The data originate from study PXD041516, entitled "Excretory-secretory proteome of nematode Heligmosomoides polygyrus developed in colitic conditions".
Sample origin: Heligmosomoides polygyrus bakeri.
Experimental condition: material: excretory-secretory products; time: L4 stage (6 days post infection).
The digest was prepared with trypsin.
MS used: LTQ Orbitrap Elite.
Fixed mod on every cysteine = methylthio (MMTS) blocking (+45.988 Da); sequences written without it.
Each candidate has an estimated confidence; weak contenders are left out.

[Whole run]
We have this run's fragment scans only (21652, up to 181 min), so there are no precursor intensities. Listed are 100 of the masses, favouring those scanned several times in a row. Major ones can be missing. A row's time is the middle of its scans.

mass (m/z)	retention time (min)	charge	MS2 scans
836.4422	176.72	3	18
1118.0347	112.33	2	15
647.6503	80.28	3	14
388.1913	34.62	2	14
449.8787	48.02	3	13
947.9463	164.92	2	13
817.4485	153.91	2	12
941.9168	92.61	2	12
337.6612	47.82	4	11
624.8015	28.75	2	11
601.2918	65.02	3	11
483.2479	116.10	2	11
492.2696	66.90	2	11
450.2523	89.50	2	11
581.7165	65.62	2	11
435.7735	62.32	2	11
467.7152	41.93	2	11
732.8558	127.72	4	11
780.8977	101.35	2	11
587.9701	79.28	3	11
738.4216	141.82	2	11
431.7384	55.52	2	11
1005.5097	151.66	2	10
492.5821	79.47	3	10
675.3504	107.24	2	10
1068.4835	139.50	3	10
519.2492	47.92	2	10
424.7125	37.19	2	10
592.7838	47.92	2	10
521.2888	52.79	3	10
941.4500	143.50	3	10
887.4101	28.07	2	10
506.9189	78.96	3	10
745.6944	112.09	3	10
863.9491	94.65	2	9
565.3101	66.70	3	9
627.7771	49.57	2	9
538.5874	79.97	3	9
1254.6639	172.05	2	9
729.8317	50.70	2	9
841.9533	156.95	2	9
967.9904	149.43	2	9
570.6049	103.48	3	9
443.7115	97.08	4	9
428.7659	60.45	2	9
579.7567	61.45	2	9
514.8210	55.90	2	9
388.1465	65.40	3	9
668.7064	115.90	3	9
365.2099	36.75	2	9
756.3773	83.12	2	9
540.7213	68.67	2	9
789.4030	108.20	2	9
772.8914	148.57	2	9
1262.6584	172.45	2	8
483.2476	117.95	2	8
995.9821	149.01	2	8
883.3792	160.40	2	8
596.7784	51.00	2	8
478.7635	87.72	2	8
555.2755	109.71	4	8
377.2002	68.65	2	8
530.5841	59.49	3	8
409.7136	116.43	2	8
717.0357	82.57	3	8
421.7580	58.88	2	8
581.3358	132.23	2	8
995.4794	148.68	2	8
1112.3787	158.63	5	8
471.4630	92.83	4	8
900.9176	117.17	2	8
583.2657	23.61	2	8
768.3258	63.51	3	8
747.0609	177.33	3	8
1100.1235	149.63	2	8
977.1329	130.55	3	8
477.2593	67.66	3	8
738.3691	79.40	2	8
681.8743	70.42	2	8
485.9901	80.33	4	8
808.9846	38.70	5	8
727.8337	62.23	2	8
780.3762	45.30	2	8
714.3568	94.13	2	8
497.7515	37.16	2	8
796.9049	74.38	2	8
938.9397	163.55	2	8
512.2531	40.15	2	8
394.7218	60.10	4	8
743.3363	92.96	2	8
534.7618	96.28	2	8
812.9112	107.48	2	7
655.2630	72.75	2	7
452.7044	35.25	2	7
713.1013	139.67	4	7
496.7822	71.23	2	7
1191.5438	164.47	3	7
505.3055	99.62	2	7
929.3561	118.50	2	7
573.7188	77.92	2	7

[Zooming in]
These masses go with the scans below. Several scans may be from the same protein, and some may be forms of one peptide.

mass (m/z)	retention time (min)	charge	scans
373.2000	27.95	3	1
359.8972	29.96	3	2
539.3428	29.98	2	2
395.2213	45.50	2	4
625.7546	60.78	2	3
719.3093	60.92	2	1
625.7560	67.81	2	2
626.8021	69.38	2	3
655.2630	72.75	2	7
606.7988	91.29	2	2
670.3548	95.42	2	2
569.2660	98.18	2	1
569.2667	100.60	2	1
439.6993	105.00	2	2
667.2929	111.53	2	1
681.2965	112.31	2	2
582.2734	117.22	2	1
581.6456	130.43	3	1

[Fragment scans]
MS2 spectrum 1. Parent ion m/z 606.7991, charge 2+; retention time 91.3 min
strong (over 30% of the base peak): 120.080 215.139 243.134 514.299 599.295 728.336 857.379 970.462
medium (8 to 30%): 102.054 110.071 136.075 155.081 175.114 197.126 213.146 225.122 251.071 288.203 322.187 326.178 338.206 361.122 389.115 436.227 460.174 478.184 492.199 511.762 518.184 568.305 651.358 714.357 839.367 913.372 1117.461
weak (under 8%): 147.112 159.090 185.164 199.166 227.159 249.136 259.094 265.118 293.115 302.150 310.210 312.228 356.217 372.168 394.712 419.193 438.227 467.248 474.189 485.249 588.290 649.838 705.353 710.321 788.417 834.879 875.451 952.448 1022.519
Labelled peaks:
102.054,a1
120.080,imm. F
136.075,imm. Y
215.139,a2
225.122,b2-H2O
243.134,b2
259.094,internal EE
265.118,internal EY-CO
293.115,internal EY
322.187,y2
338.206,b3-H2O
356.217,b3
436.227,y3
467.248,b4-H2O
599.295,y4
710.321,y5-H2O
728.336,y5
839.367,y6-H2O
857.379,y6
952.448,y7-H2O
970.462,y7
Call: ELLEEYNFR
Certainty: 99%

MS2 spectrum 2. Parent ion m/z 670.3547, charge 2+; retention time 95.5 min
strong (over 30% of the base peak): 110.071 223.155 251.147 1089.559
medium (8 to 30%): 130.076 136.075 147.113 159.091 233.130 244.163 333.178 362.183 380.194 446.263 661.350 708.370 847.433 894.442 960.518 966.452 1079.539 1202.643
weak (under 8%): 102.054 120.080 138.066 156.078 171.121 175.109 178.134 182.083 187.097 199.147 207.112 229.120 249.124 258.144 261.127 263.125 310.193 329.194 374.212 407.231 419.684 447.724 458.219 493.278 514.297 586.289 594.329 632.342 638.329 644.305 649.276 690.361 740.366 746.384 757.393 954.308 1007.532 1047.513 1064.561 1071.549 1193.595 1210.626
Labelled peaks:
102.054,imm. E
110.071,imm. H
147.113,y1
159.091,imm. W
223.155,a2
251.147,b2
258.144,y2-H2O
333.178,y3
362.183,b3-H2O
380.194,b3
446.263,y4
447.724,b7++
493.278,b4
594.329,b5
632.342,y5
661.350,precursor-H2O++
690.361,b6-H2O
708.370,b6
746.384,y6
847.433,y7
894.442,b7
960.518,y8
1007.532,b8
1064.561,b9
1071.549,y9-H2O
1089.559,y9
1193.595,b10
1202.643,y10
Call: HIEITNWLGEK
Certainty: 99%

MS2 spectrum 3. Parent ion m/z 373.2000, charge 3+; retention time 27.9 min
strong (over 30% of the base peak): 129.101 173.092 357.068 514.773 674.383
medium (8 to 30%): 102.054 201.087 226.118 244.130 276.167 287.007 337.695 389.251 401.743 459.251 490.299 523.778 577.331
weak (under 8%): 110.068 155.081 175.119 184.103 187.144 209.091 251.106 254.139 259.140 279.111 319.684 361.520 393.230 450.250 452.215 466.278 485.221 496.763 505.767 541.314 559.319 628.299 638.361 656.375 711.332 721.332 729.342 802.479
Labelled peaks:
102.054,imm. E
173.092,a2
175.119,y1
201.087,b2
244.130,internal DK
259.140,y2-NH3
276.167,y2
337.695,y6++
389.251,y3
393.230,y7-NH3++
401.743,y7++
450.250,y8-H2O++
459.251,y8++
490.299,y4
514.773,y9-H2O++
523.778,y9++
559.319,y5-H2O
577.331,y5
628.299,b6
656.375,y6-H2O
674.383,y6
711.332,b7-H2O
729.342,b7
802.479,y7
Call: AEDKPSTITR
Certainty: 99%

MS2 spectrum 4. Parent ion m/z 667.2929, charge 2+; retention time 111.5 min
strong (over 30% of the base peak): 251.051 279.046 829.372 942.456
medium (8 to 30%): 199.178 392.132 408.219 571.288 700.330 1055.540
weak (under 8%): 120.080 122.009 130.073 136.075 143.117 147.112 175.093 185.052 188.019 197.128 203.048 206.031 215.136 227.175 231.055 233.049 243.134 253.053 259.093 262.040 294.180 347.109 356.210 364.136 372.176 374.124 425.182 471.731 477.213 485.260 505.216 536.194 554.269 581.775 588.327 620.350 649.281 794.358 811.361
Labelled peaks:
120.080,imm. F
122.009,a1
136.075,imm. Y
147.112,y1
227.175,internal LL
243.134,internal EL
251.051,a2
259.093,internal EE
279.046,b2
294.180,y2
364.136,a3
372.176,internal LEE
374.124,b3-H2O
392.132,b3
408.219,y3
425.182,internal YNF
471.731,y7++
485.260,internal ELLE
505.216,b4
536.194,internal EEYN
571.288,y4
700.330,y5
811.361,y6-H2O
829.372,y6
942.456,y7
1055.540,y8
Call: CELLEEYNFK
Certainty: 99%

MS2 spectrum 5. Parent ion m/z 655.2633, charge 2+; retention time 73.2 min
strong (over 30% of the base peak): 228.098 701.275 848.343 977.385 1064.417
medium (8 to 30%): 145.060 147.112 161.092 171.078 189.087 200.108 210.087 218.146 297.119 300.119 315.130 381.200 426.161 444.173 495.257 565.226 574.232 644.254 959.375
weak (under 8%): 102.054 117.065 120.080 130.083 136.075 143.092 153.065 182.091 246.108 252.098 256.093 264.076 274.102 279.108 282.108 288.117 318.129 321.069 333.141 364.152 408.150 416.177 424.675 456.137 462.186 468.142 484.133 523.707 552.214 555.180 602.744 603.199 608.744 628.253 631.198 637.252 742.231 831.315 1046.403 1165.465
Labelled peaks:
102.054,imm. E
117.065,a2
120.080,imm. F
136.075,imm. Y
145.060,b2
147.112,y1
161.092,internal ST-CO
171.078,internal ST-H2O
189.087,internal ST
228.098,b3-H2O
246.108,b3
300.119,internal TSE-H2O
315.130,b4-H2O
318.129,internal TSE
321.069,internal GCN
333.141,b4
364.152,internal SEF
424.675,y7++
444.173,b5-H2O
462.186,b5
484.133,internal GCNY
495.257,y4
523.707,y9-H2O++
574.232,y10-H2O++
644.254,y5
701.275,y6
831.315,y7-NH3
848.343,y7
959.375,y8-H2O
977.385,y8
1046.403,y9-H2O
1064.417,y9
1165.465,y10
Call: GSTSEFGCNYAK
Certainty: 99%

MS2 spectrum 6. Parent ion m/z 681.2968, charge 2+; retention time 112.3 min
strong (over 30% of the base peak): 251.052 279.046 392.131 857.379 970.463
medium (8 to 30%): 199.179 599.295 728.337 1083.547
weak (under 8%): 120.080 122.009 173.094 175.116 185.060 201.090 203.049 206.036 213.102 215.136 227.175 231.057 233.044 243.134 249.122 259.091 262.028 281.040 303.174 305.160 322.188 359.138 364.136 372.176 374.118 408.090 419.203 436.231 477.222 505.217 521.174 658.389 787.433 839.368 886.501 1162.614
Relative to scan 1, this peptide measures about 149.00 Da heavier. Shared peaks include scan 1's y2, y3, y4, y5, y6 and y7. Moved by the same mass: scan 1's b2 to 392.131 (b3 here), b3 to 505.217 (b4 here).
Labelled peaks:
120.080,imm. F
122.009,a1
199.179,internal LL-CO
227.175,internal LL
243.134,internal EL
251.052,a2
259.091,internal EE
279.046,b2
305.160,y2-NH3
322.188,y2
364.136,a3
372.176,internal LEE
374.118,b3-H2O
392.131,b3
419.203,y3-NH3
436.231,y3
477.222,y7-NH3++
505.217,b4
599.295,y4
728.337,y5
839.368,y6-H2O
857.379,y6
970.463,y7
1083.547,y8
Call: CELLEEYNFR
Certainty: 99%

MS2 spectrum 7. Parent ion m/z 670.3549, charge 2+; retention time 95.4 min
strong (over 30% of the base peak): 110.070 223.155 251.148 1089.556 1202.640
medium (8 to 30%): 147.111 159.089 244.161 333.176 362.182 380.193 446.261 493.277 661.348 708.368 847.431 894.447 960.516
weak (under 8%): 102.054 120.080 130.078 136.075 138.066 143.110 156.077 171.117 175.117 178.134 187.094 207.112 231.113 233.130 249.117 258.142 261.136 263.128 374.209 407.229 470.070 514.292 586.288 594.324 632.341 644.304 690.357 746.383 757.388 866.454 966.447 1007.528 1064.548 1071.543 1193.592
The same precursor as scan 2 and at about the same time. The peaks in common include scan 2's y3, y4, y5, y6, y7, y8, y9 and y10.
Labelled peaks:
102.054,imm. E
110.070,imm. H
147.111,y1
159.089,imm. W
223.155,a2
251.148,b2
258.142,y2-H2O
333.176,y3
362.182,b3-H2O
380.193,b3
446.261,y4
493.277,b4
594.324,b5
632.341,y5
661.348,precursor-H2O++
690.357,b6-H2O
708.368,b6
746.383,y6
847.431,y7
866.454,a7
894.447,b7
960.516,y8
1007.528,b8
1064.548,b9
1071.543,y9-H2O
1089.556,y9
1193.592,b10
1202.640,y10
Call: HIEITNWLGEK
Certainty: 99%

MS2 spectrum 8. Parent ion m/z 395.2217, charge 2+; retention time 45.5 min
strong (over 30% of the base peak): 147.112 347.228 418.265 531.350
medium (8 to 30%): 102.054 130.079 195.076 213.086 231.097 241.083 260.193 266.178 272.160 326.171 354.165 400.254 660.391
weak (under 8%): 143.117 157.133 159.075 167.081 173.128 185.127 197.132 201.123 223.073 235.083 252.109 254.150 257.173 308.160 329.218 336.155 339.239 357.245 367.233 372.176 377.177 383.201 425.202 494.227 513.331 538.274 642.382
Labelled peaks:
102.054,a1
147.112,y1
157.133,internal LA-CO
159.075,internal AS
185.127,internal LA
201.123,y4-NH3++
231.097,a2
241.083,b2-H2O
254.150,internal LAS-H2O
257.173,y5-H2O++
260.193,y2
266.178,y5++
272.160,internal LAS
329.218,y3-H2O
347.228,y3
354.165,b3-H2O
372.176,b3
400.254,y4-H2O
418.265,y4
425.202,b4-H2O
531.350,y5
642.382,y6-H2O
660.391,y6
Call: EELASLK
Certainty: 80%
Not ruled out: EELASIK, 20%

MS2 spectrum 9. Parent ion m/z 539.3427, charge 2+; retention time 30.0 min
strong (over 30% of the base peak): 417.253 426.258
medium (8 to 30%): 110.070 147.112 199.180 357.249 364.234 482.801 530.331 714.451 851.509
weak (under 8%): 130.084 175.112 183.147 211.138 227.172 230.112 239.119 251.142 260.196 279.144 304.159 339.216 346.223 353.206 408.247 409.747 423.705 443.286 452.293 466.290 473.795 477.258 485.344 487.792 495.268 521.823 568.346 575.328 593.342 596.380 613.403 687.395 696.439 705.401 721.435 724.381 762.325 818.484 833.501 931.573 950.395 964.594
Labelled peaks:
110.070,imm. H
130.084,y1-NH3
147.112,y1
199.180,a2
227.172,b2
230.112,internal TQ
260.196,y2
346.223,b3-H2O
357.249,y3
364.234,b3
409.747,b7++
417.253,y7-H2O++
426.258,y7++
466.290,b8++
473.795,y8-H2O++
482.801,y8++
485.344,y4
495.268,internal HTQK
530.331,precursor-H2O++
575.328,b5-H2O
593.342,b5
596.380,y5-NH3
613.403,y5
696.439,y6-H2O
714.451,y6
721.435,b6
818.484,b7
833.501,y7-H2O
851.509,y7
931.573,b8
964.594,y8
Call: LIHTQKPIK
Certainty: 99%

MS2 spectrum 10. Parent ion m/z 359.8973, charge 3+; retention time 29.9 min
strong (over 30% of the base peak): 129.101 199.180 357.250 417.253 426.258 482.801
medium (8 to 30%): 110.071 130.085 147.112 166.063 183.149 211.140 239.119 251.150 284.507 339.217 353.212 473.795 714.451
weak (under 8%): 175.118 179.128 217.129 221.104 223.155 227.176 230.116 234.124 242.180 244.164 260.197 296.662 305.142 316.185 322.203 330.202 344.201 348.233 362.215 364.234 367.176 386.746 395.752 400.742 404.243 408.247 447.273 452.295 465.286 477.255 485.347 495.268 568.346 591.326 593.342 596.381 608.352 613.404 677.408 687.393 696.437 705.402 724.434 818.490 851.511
Same neutral mass as scan 9, at another charge and at about the same time. Shared peaks include scan 9's y2, y3, y4, y5, y6, y7, y7++ and y8++.
Labelled peaks:
110.071,imm. H
129.101,y1-H2O
130.085,y1-NH3
147.112,y1
179.128,y3++
199.180,a2
223.155,internal IH-CO
227.176,b2
230.116,internal TQ
251.150,internal IH
260.197,y2
284.507,y7+++
322.203,y8+++
357.250,y3
364.234,b3
400.742,b7-H2O++
417.253,y7-H2O++
426.258,y7++
447.273,b4-H2O
465.286,b4
473.795,y8-H2O++
482.801,y8++
485.347,y4
495.268,internal HTQK
593.342,b5
596.381,y5-NH3
613.404,y5
696.437,y6-H2O
714.451,y6
818.490,b7
851.511,y7
Call: LIHTQKPIK
Certainty: 99%

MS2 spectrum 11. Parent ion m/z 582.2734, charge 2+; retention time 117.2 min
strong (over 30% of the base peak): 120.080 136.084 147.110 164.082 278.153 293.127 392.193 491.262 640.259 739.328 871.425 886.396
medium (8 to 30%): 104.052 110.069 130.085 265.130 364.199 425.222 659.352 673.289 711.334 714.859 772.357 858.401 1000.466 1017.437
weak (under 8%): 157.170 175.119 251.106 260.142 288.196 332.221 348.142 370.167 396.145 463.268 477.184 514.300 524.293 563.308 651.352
Labelled peaks:
104.052,imm. M
120.080,imm. F
130.085,y1-NH3
147.110,y1
164.082,b1
260.142,y2-H2O
265.130,a2
278.153,y2
293.127,b2
348.142,internal VVC
364.199,a3
370.167,b6++
392.193,b3
396.145,internal CVF
425.222,y3
463.268,a4
477.184,internal EVVC
491.262,b4
524.293,y4
640.259,b5
673.289,y5
711.334,a6
739.328,b6
772.357,y6
858.401,a7
871.425,y7
886.396,b7
1000.466,y8
1017.437,b8
Call: (+26.02)-HEVVCVFMK
Certainty: 90%

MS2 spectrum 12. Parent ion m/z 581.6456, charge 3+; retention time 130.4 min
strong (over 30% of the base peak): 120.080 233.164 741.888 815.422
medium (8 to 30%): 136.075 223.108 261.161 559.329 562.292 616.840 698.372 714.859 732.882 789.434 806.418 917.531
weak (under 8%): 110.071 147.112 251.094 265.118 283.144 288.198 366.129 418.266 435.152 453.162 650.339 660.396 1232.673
Labelled peaks:
120.080,imm. F
136.075,imm. Y
147.112,y1
233.164,a2
261.161,b2
366.129,internal SYD
418.266,y4
453.162,internal SYDS
559.329,y10++
616.840,y11++
660.396,y6
698.372,y12++
732.882,y13-H2O++
741.888,y13++
789.434,y7
806.418,y14-H2O++
815.422,y14++
917.531,y8
1232.673,y11
Call: LFSYDSLKEELASLK
Certainty: 99%

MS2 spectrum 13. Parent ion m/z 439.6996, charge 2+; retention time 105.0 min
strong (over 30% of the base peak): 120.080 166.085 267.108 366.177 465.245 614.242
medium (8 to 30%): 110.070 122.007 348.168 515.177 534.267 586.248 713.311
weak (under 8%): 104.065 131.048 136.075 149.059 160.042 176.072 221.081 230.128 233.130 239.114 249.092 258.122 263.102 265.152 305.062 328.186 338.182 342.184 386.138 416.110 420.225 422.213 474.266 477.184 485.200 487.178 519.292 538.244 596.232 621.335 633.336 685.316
Labelled peaks:
110.070,imm. H
120.080,imm. F
166.085,y1
239.114,a2
265.152,y2
267.108,b2
328.186,internal EVV
338.182,a3
348.168,b3-H2O
366.177,b3
465.245,b4
477.184,internal EVVC
586.248,a5
596.232,b5-H2O
614.242,b5
685.316,a6
713.311,b6
Call: HEVVCVF
Certainty: 98%

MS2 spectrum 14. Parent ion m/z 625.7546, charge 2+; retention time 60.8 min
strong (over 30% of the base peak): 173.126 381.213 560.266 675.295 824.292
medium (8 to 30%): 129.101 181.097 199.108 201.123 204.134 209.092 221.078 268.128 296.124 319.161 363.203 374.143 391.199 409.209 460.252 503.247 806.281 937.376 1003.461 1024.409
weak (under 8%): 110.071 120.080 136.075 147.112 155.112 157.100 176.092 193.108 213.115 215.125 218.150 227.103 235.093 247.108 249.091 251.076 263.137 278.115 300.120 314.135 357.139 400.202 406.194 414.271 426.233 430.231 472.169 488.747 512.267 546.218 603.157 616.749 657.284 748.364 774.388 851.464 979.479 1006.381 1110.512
Labelled peaks:
129.101,y1-H2O
147.112,y1
199.108,a2
201.123,internal SL
204.134,y2
209.092,b2-H2O
227.103,b2
296.124,b3-H2O
300.120,internal PSD
314.135,b3
319.161,y3
357.139,internal N(+0.98)GPS
406.194,y4
409.209,b4-H2O
503.247,y5
560.266,y6
616.749,precursor-H2O++
657.284,y7-H2O
675.295,y7
806.281,y8-H2O
824.292,y8
937.376,y9
1024.409,y10
Call: EPSLCN(+0.98)GPSDGK
Certainty: 99%

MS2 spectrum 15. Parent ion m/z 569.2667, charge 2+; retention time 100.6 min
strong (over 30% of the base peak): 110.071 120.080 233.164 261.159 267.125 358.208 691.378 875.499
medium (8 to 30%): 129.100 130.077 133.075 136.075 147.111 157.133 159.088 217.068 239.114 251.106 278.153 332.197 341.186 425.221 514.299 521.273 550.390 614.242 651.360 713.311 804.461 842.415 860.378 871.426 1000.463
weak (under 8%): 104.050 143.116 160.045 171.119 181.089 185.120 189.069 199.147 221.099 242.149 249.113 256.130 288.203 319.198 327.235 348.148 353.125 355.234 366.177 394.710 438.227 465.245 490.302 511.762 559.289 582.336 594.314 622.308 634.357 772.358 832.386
Against scan 11, this peptide measures about 26.01 Da lighter. Shared peaks include scan 11's y1, y2, y3, y6, y7 and y8. Moved by the same mass: scan 11's b3 to 366.177, b4 to 465.245, b5 to 614.242, b6 to 713.311, b7 to 860.378.
Labelled peaks:
104.050,imm. M
110.071,imm. H
120.080,imm. F
147.111,y1
239.114,a2
278.153,y2
366.177,b3
425.221,y3
465.245,b4
614.242,b5
713.311,b6
772.358,y6
832.386,a7
860.378,b7
871.426,y7
1000.463,y8
Call: HEVVCVFMK
Certainty: 99%
Looks chimeric with: FIALGIYPNK [z=2] - b2 261.159, b3 332.197, y3 358.208, y4 521.273, y5 634.357, y6 691.378, y7 804.461, b8 875.499

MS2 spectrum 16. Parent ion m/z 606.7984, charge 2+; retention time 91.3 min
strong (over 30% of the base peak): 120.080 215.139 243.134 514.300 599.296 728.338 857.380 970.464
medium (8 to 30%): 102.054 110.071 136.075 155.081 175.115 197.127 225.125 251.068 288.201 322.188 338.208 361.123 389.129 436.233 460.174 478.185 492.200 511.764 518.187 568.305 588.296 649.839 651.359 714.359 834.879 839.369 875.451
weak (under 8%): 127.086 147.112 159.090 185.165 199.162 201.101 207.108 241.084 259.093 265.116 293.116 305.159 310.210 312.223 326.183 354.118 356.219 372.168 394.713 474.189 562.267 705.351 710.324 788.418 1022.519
Same precursor as scan 1 and at about the same time. The peaks in common include scan 1's b2, b3, y2, y3, y4, y5, y6 and y7.
Labelled peaks:
102.054,a1
120.080,imm. F
136.075,imm. Y
215.139,a2
225.125,b2-H2O
241.084,internal EE-H2O
243.134,b2
259.093,internal EE
293.116,internal EY
305.159,y2-NH3
322.188,y2
338.208,b3-H2O
356.219,b3
436.233,y3
599.296,y4
710.324,y5-H2O
728.338,y5
839.369,y6-H2O
857.380,y6
970.464,y7
Call: ELLEEYNFR
Certainty: 99%

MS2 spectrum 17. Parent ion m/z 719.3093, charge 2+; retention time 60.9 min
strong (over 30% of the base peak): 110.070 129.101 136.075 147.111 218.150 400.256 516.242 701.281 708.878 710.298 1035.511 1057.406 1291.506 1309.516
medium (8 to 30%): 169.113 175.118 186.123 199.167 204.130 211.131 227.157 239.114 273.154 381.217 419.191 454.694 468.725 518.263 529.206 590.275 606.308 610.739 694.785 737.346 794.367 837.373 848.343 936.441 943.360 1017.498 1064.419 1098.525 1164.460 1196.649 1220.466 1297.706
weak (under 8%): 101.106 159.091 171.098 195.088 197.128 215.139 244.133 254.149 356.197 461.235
Compared with scan 5, this peptide measures about 128.09 Da heavier. The peaks in common include that scan's y1, y7 and y9. Moved by the same mass: scan 5's b2 to 273.154 (b3 here), b4 to 461.235 (b5 here), b5 to 590.275 (b6 here).
Labelled peaks:
101.106,a1
129.101,y1-H2O
136.075,imm. Y
147.111,y1
186.123,b2
218.150,y2
273.154,b3
356.197,b4-H2O
381.217,y3
461.235,b5
529.206,b10++
590.275,b6
610.739,b11++
710.298,precursor-H2O++
737.346,b7
794.367,b8
848.343,y7
943.360,b9
1057.406,b10
1064.419,y9
1220.466,b11
1291.506,b12
1309.516,y12
Call: KGSTSEFGCNYAK
Certainty: 99%

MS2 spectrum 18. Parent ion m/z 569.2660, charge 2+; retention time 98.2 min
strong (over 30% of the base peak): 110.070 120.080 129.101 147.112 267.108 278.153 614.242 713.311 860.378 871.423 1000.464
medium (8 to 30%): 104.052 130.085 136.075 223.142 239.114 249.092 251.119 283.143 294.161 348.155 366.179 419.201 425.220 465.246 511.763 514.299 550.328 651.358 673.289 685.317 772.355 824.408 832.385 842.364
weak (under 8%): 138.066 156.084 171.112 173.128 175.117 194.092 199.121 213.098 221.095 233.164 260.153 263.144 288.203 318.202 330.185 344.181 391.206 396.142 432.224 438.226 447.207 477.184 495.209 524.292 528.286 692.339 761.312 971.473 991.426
The same precursor as scan 15, but 2 min earlier. Recurring here: scan 15's b6, b7, y1, y2, y3, y6, y7 and y8.
Labelled peaks:
104.052,imm. M
110.070,imm. H
120.080,imm. F
129.101,y1-H2O
130.085,y1-NH3
147.112,y1
239.114,a2
267.108,b2
278.153,y2
348.155,b6-H2O++
366.179,b3
396.142,internal CVF
425.220,y3
447.207,internal VVCV
465.246,b4
477.184,internal EVVC
495.209,internal VCVF
524.292,y4
614.242,b5
673.289,y5
685.317,a6
713.311,b6
772.355,y6
832.385,a7
842.364,b7-H2O
860.378,b7
871.423,y7
991.426,b8
1000.464,y8
Call: HEVVCVFMK
Certainty: 99%

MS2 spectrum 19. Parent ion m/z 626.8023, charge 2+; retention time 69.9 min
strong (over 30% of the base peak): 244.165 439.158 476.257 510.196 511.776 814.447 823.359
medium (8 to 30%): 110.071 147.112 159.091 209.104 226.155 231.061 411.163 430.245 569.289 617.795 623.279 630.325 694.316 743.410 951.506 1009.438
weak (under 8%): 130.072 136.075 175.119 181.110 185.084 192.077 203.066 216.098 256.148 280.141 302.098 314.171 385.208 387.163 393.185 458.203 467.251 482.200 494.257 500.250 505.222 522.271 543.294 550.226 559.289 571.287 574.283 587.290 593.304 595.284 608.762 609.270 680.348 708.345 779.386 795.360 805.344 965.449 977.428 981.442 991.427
Labelled peaks:
110.071,imm. H
147.112,y1
159.091,imm. W
181.110,internal AH-CO
203.066,a2
209.104,internal AH
226.155,y2-H2O
231.061,b2
244.165,y2
280.141,internal AHA
302.098,b3
314.171,internal IAE
385.208,internal AIAE
411.163,a4
430.245,y3
439.158,b4
467.251,y8-H2O++
476.257,y8++
482.200,a5
500.250,internal IAEW
505.222,b9++
510.196,b5
511.776,y9++
559.289,y4
569.289,y10++
595.284,a6
617.795,precursor-H2O++
623.279,b6
630.325,y5
694.316,b7
743.410,y6
795.360,a8
805.344,b8-H2O
814.447,y7
823.359,b8
951.506,y8
981.442,a9
991.427,b9-H2O
1009.438,b9
Call: DDAHAIAEWPK
Certainty: 99%

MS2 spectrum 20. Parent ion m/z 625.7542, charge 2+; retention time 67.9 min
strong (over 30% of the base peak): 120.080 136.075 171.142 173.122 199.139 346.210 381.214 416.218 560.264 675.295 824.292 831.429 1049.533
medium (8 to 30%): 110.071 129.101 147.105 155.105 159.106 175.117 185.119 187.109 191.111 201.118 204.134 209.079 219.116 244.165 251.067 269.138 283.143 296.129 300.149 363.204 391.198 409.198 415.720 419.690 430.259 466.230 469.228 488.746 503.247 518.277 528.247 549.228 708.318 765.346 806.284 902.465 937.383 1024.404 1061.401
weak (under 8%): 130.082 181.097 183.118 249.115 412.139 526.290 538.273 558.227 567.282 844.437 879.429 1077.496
The same precursor as scan 14, but 7 min later. The peaks in common include that scan's y2, y5, y6, y7, y8, y9 and y10.
Labelled peaks:
129.101,y1-H2O
187.109,y2-NH3
204.134,y2
296.129,b3-H2O
503.247,y5
560.264,y6
675.295,y7
806.284,y8-H2O
824.292,y8
937.383,y9
1024.404,y10
Call: EPSLCN(+0.98)GPSDGK
Certainty: 99%

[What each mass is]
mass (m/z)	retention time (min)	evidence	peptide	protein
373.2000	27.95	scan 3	AEDKPSTITR	FABP domain-containing protein (A0A3P8BXV7)
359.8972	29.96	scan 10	LIHTQKPIK	FABP domain-containing protein (A0A3P8BXV7)
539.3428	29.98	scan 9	LIHTQKPIK	FABP domain-containing protein (A0A3P8BXV7)
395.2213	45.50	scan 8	EELASLK (I or L uncertain)	Salivary lipocalin (A0A183FQW0)
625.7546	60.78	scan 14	EPSLCN(+0.98)GPSDGK	Salivary lipocalin (A0A183FQW0)
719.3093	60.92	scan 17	KGSTSEFGCNYAK	Salivary lipocalin (A0A183FQW0)
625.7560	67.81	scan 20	EPSLCN(+0.98)GPSDGK	Salivary lipocalin (A0A183FQW0)
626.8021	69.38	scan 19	DDAHAIAEWPK	a variant or close relative of Salivary lipocalin (A0A183FQW0)
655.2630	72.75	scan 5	GSTSEFGCNYAK	Salivary lipocalin (A0A183FQW0)
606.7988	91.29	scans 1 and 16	ELLEEYNFR	Salivary lipocalin (A0A183FQW0)
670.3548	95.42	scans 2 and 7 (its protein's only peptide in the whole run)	HIEITNWLGEK	Phosphoenolpyruvate carboxykinase [GTP] (A0A3P7ZT38) (rests on one peptide)
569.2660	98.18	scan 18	HEVVCVFMK	Salivary lipocalin (A0A183FQW0)
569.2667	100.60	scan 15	HEVVCVFMK	Salivary lipocalin (A0A183FQW0)
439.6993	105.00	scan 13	HEVVCVF	Salivary lipocalin (A0A183FQW0)
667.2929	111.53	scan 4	CELLEEYNFK	a variant or close relative of Salivary lipocalin (A0A183FQW0)
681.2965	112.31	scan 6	CELLEEYNFR	Salivary lipocalin (A0A183FQW0)
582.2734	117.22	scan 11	(+26.02)-HEVVCVFMK	Salivary lipocalin (A0A183FQW0)
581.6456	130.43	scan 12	LFSYDSLKEELASLK	a variant or close relative of Salivary lipocalin (A0A183FQW0)

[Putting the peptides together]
- Scans 1, 4, 5, 6, 8, 11, 12, 13, 14, 15, 16, 17, 18, 19 and 20: 11 peptides of Salivary lipocalin (HPBE_LOCUS10162, A0A183FQW0) or of its close relatives.
- Scans 3, 9 and 10: 2 peptides of FABP domain-containing protein (HPBE_LOCUS22196, A0A3P8BXV7). These scans cover residues 90-108 of its 133 residues.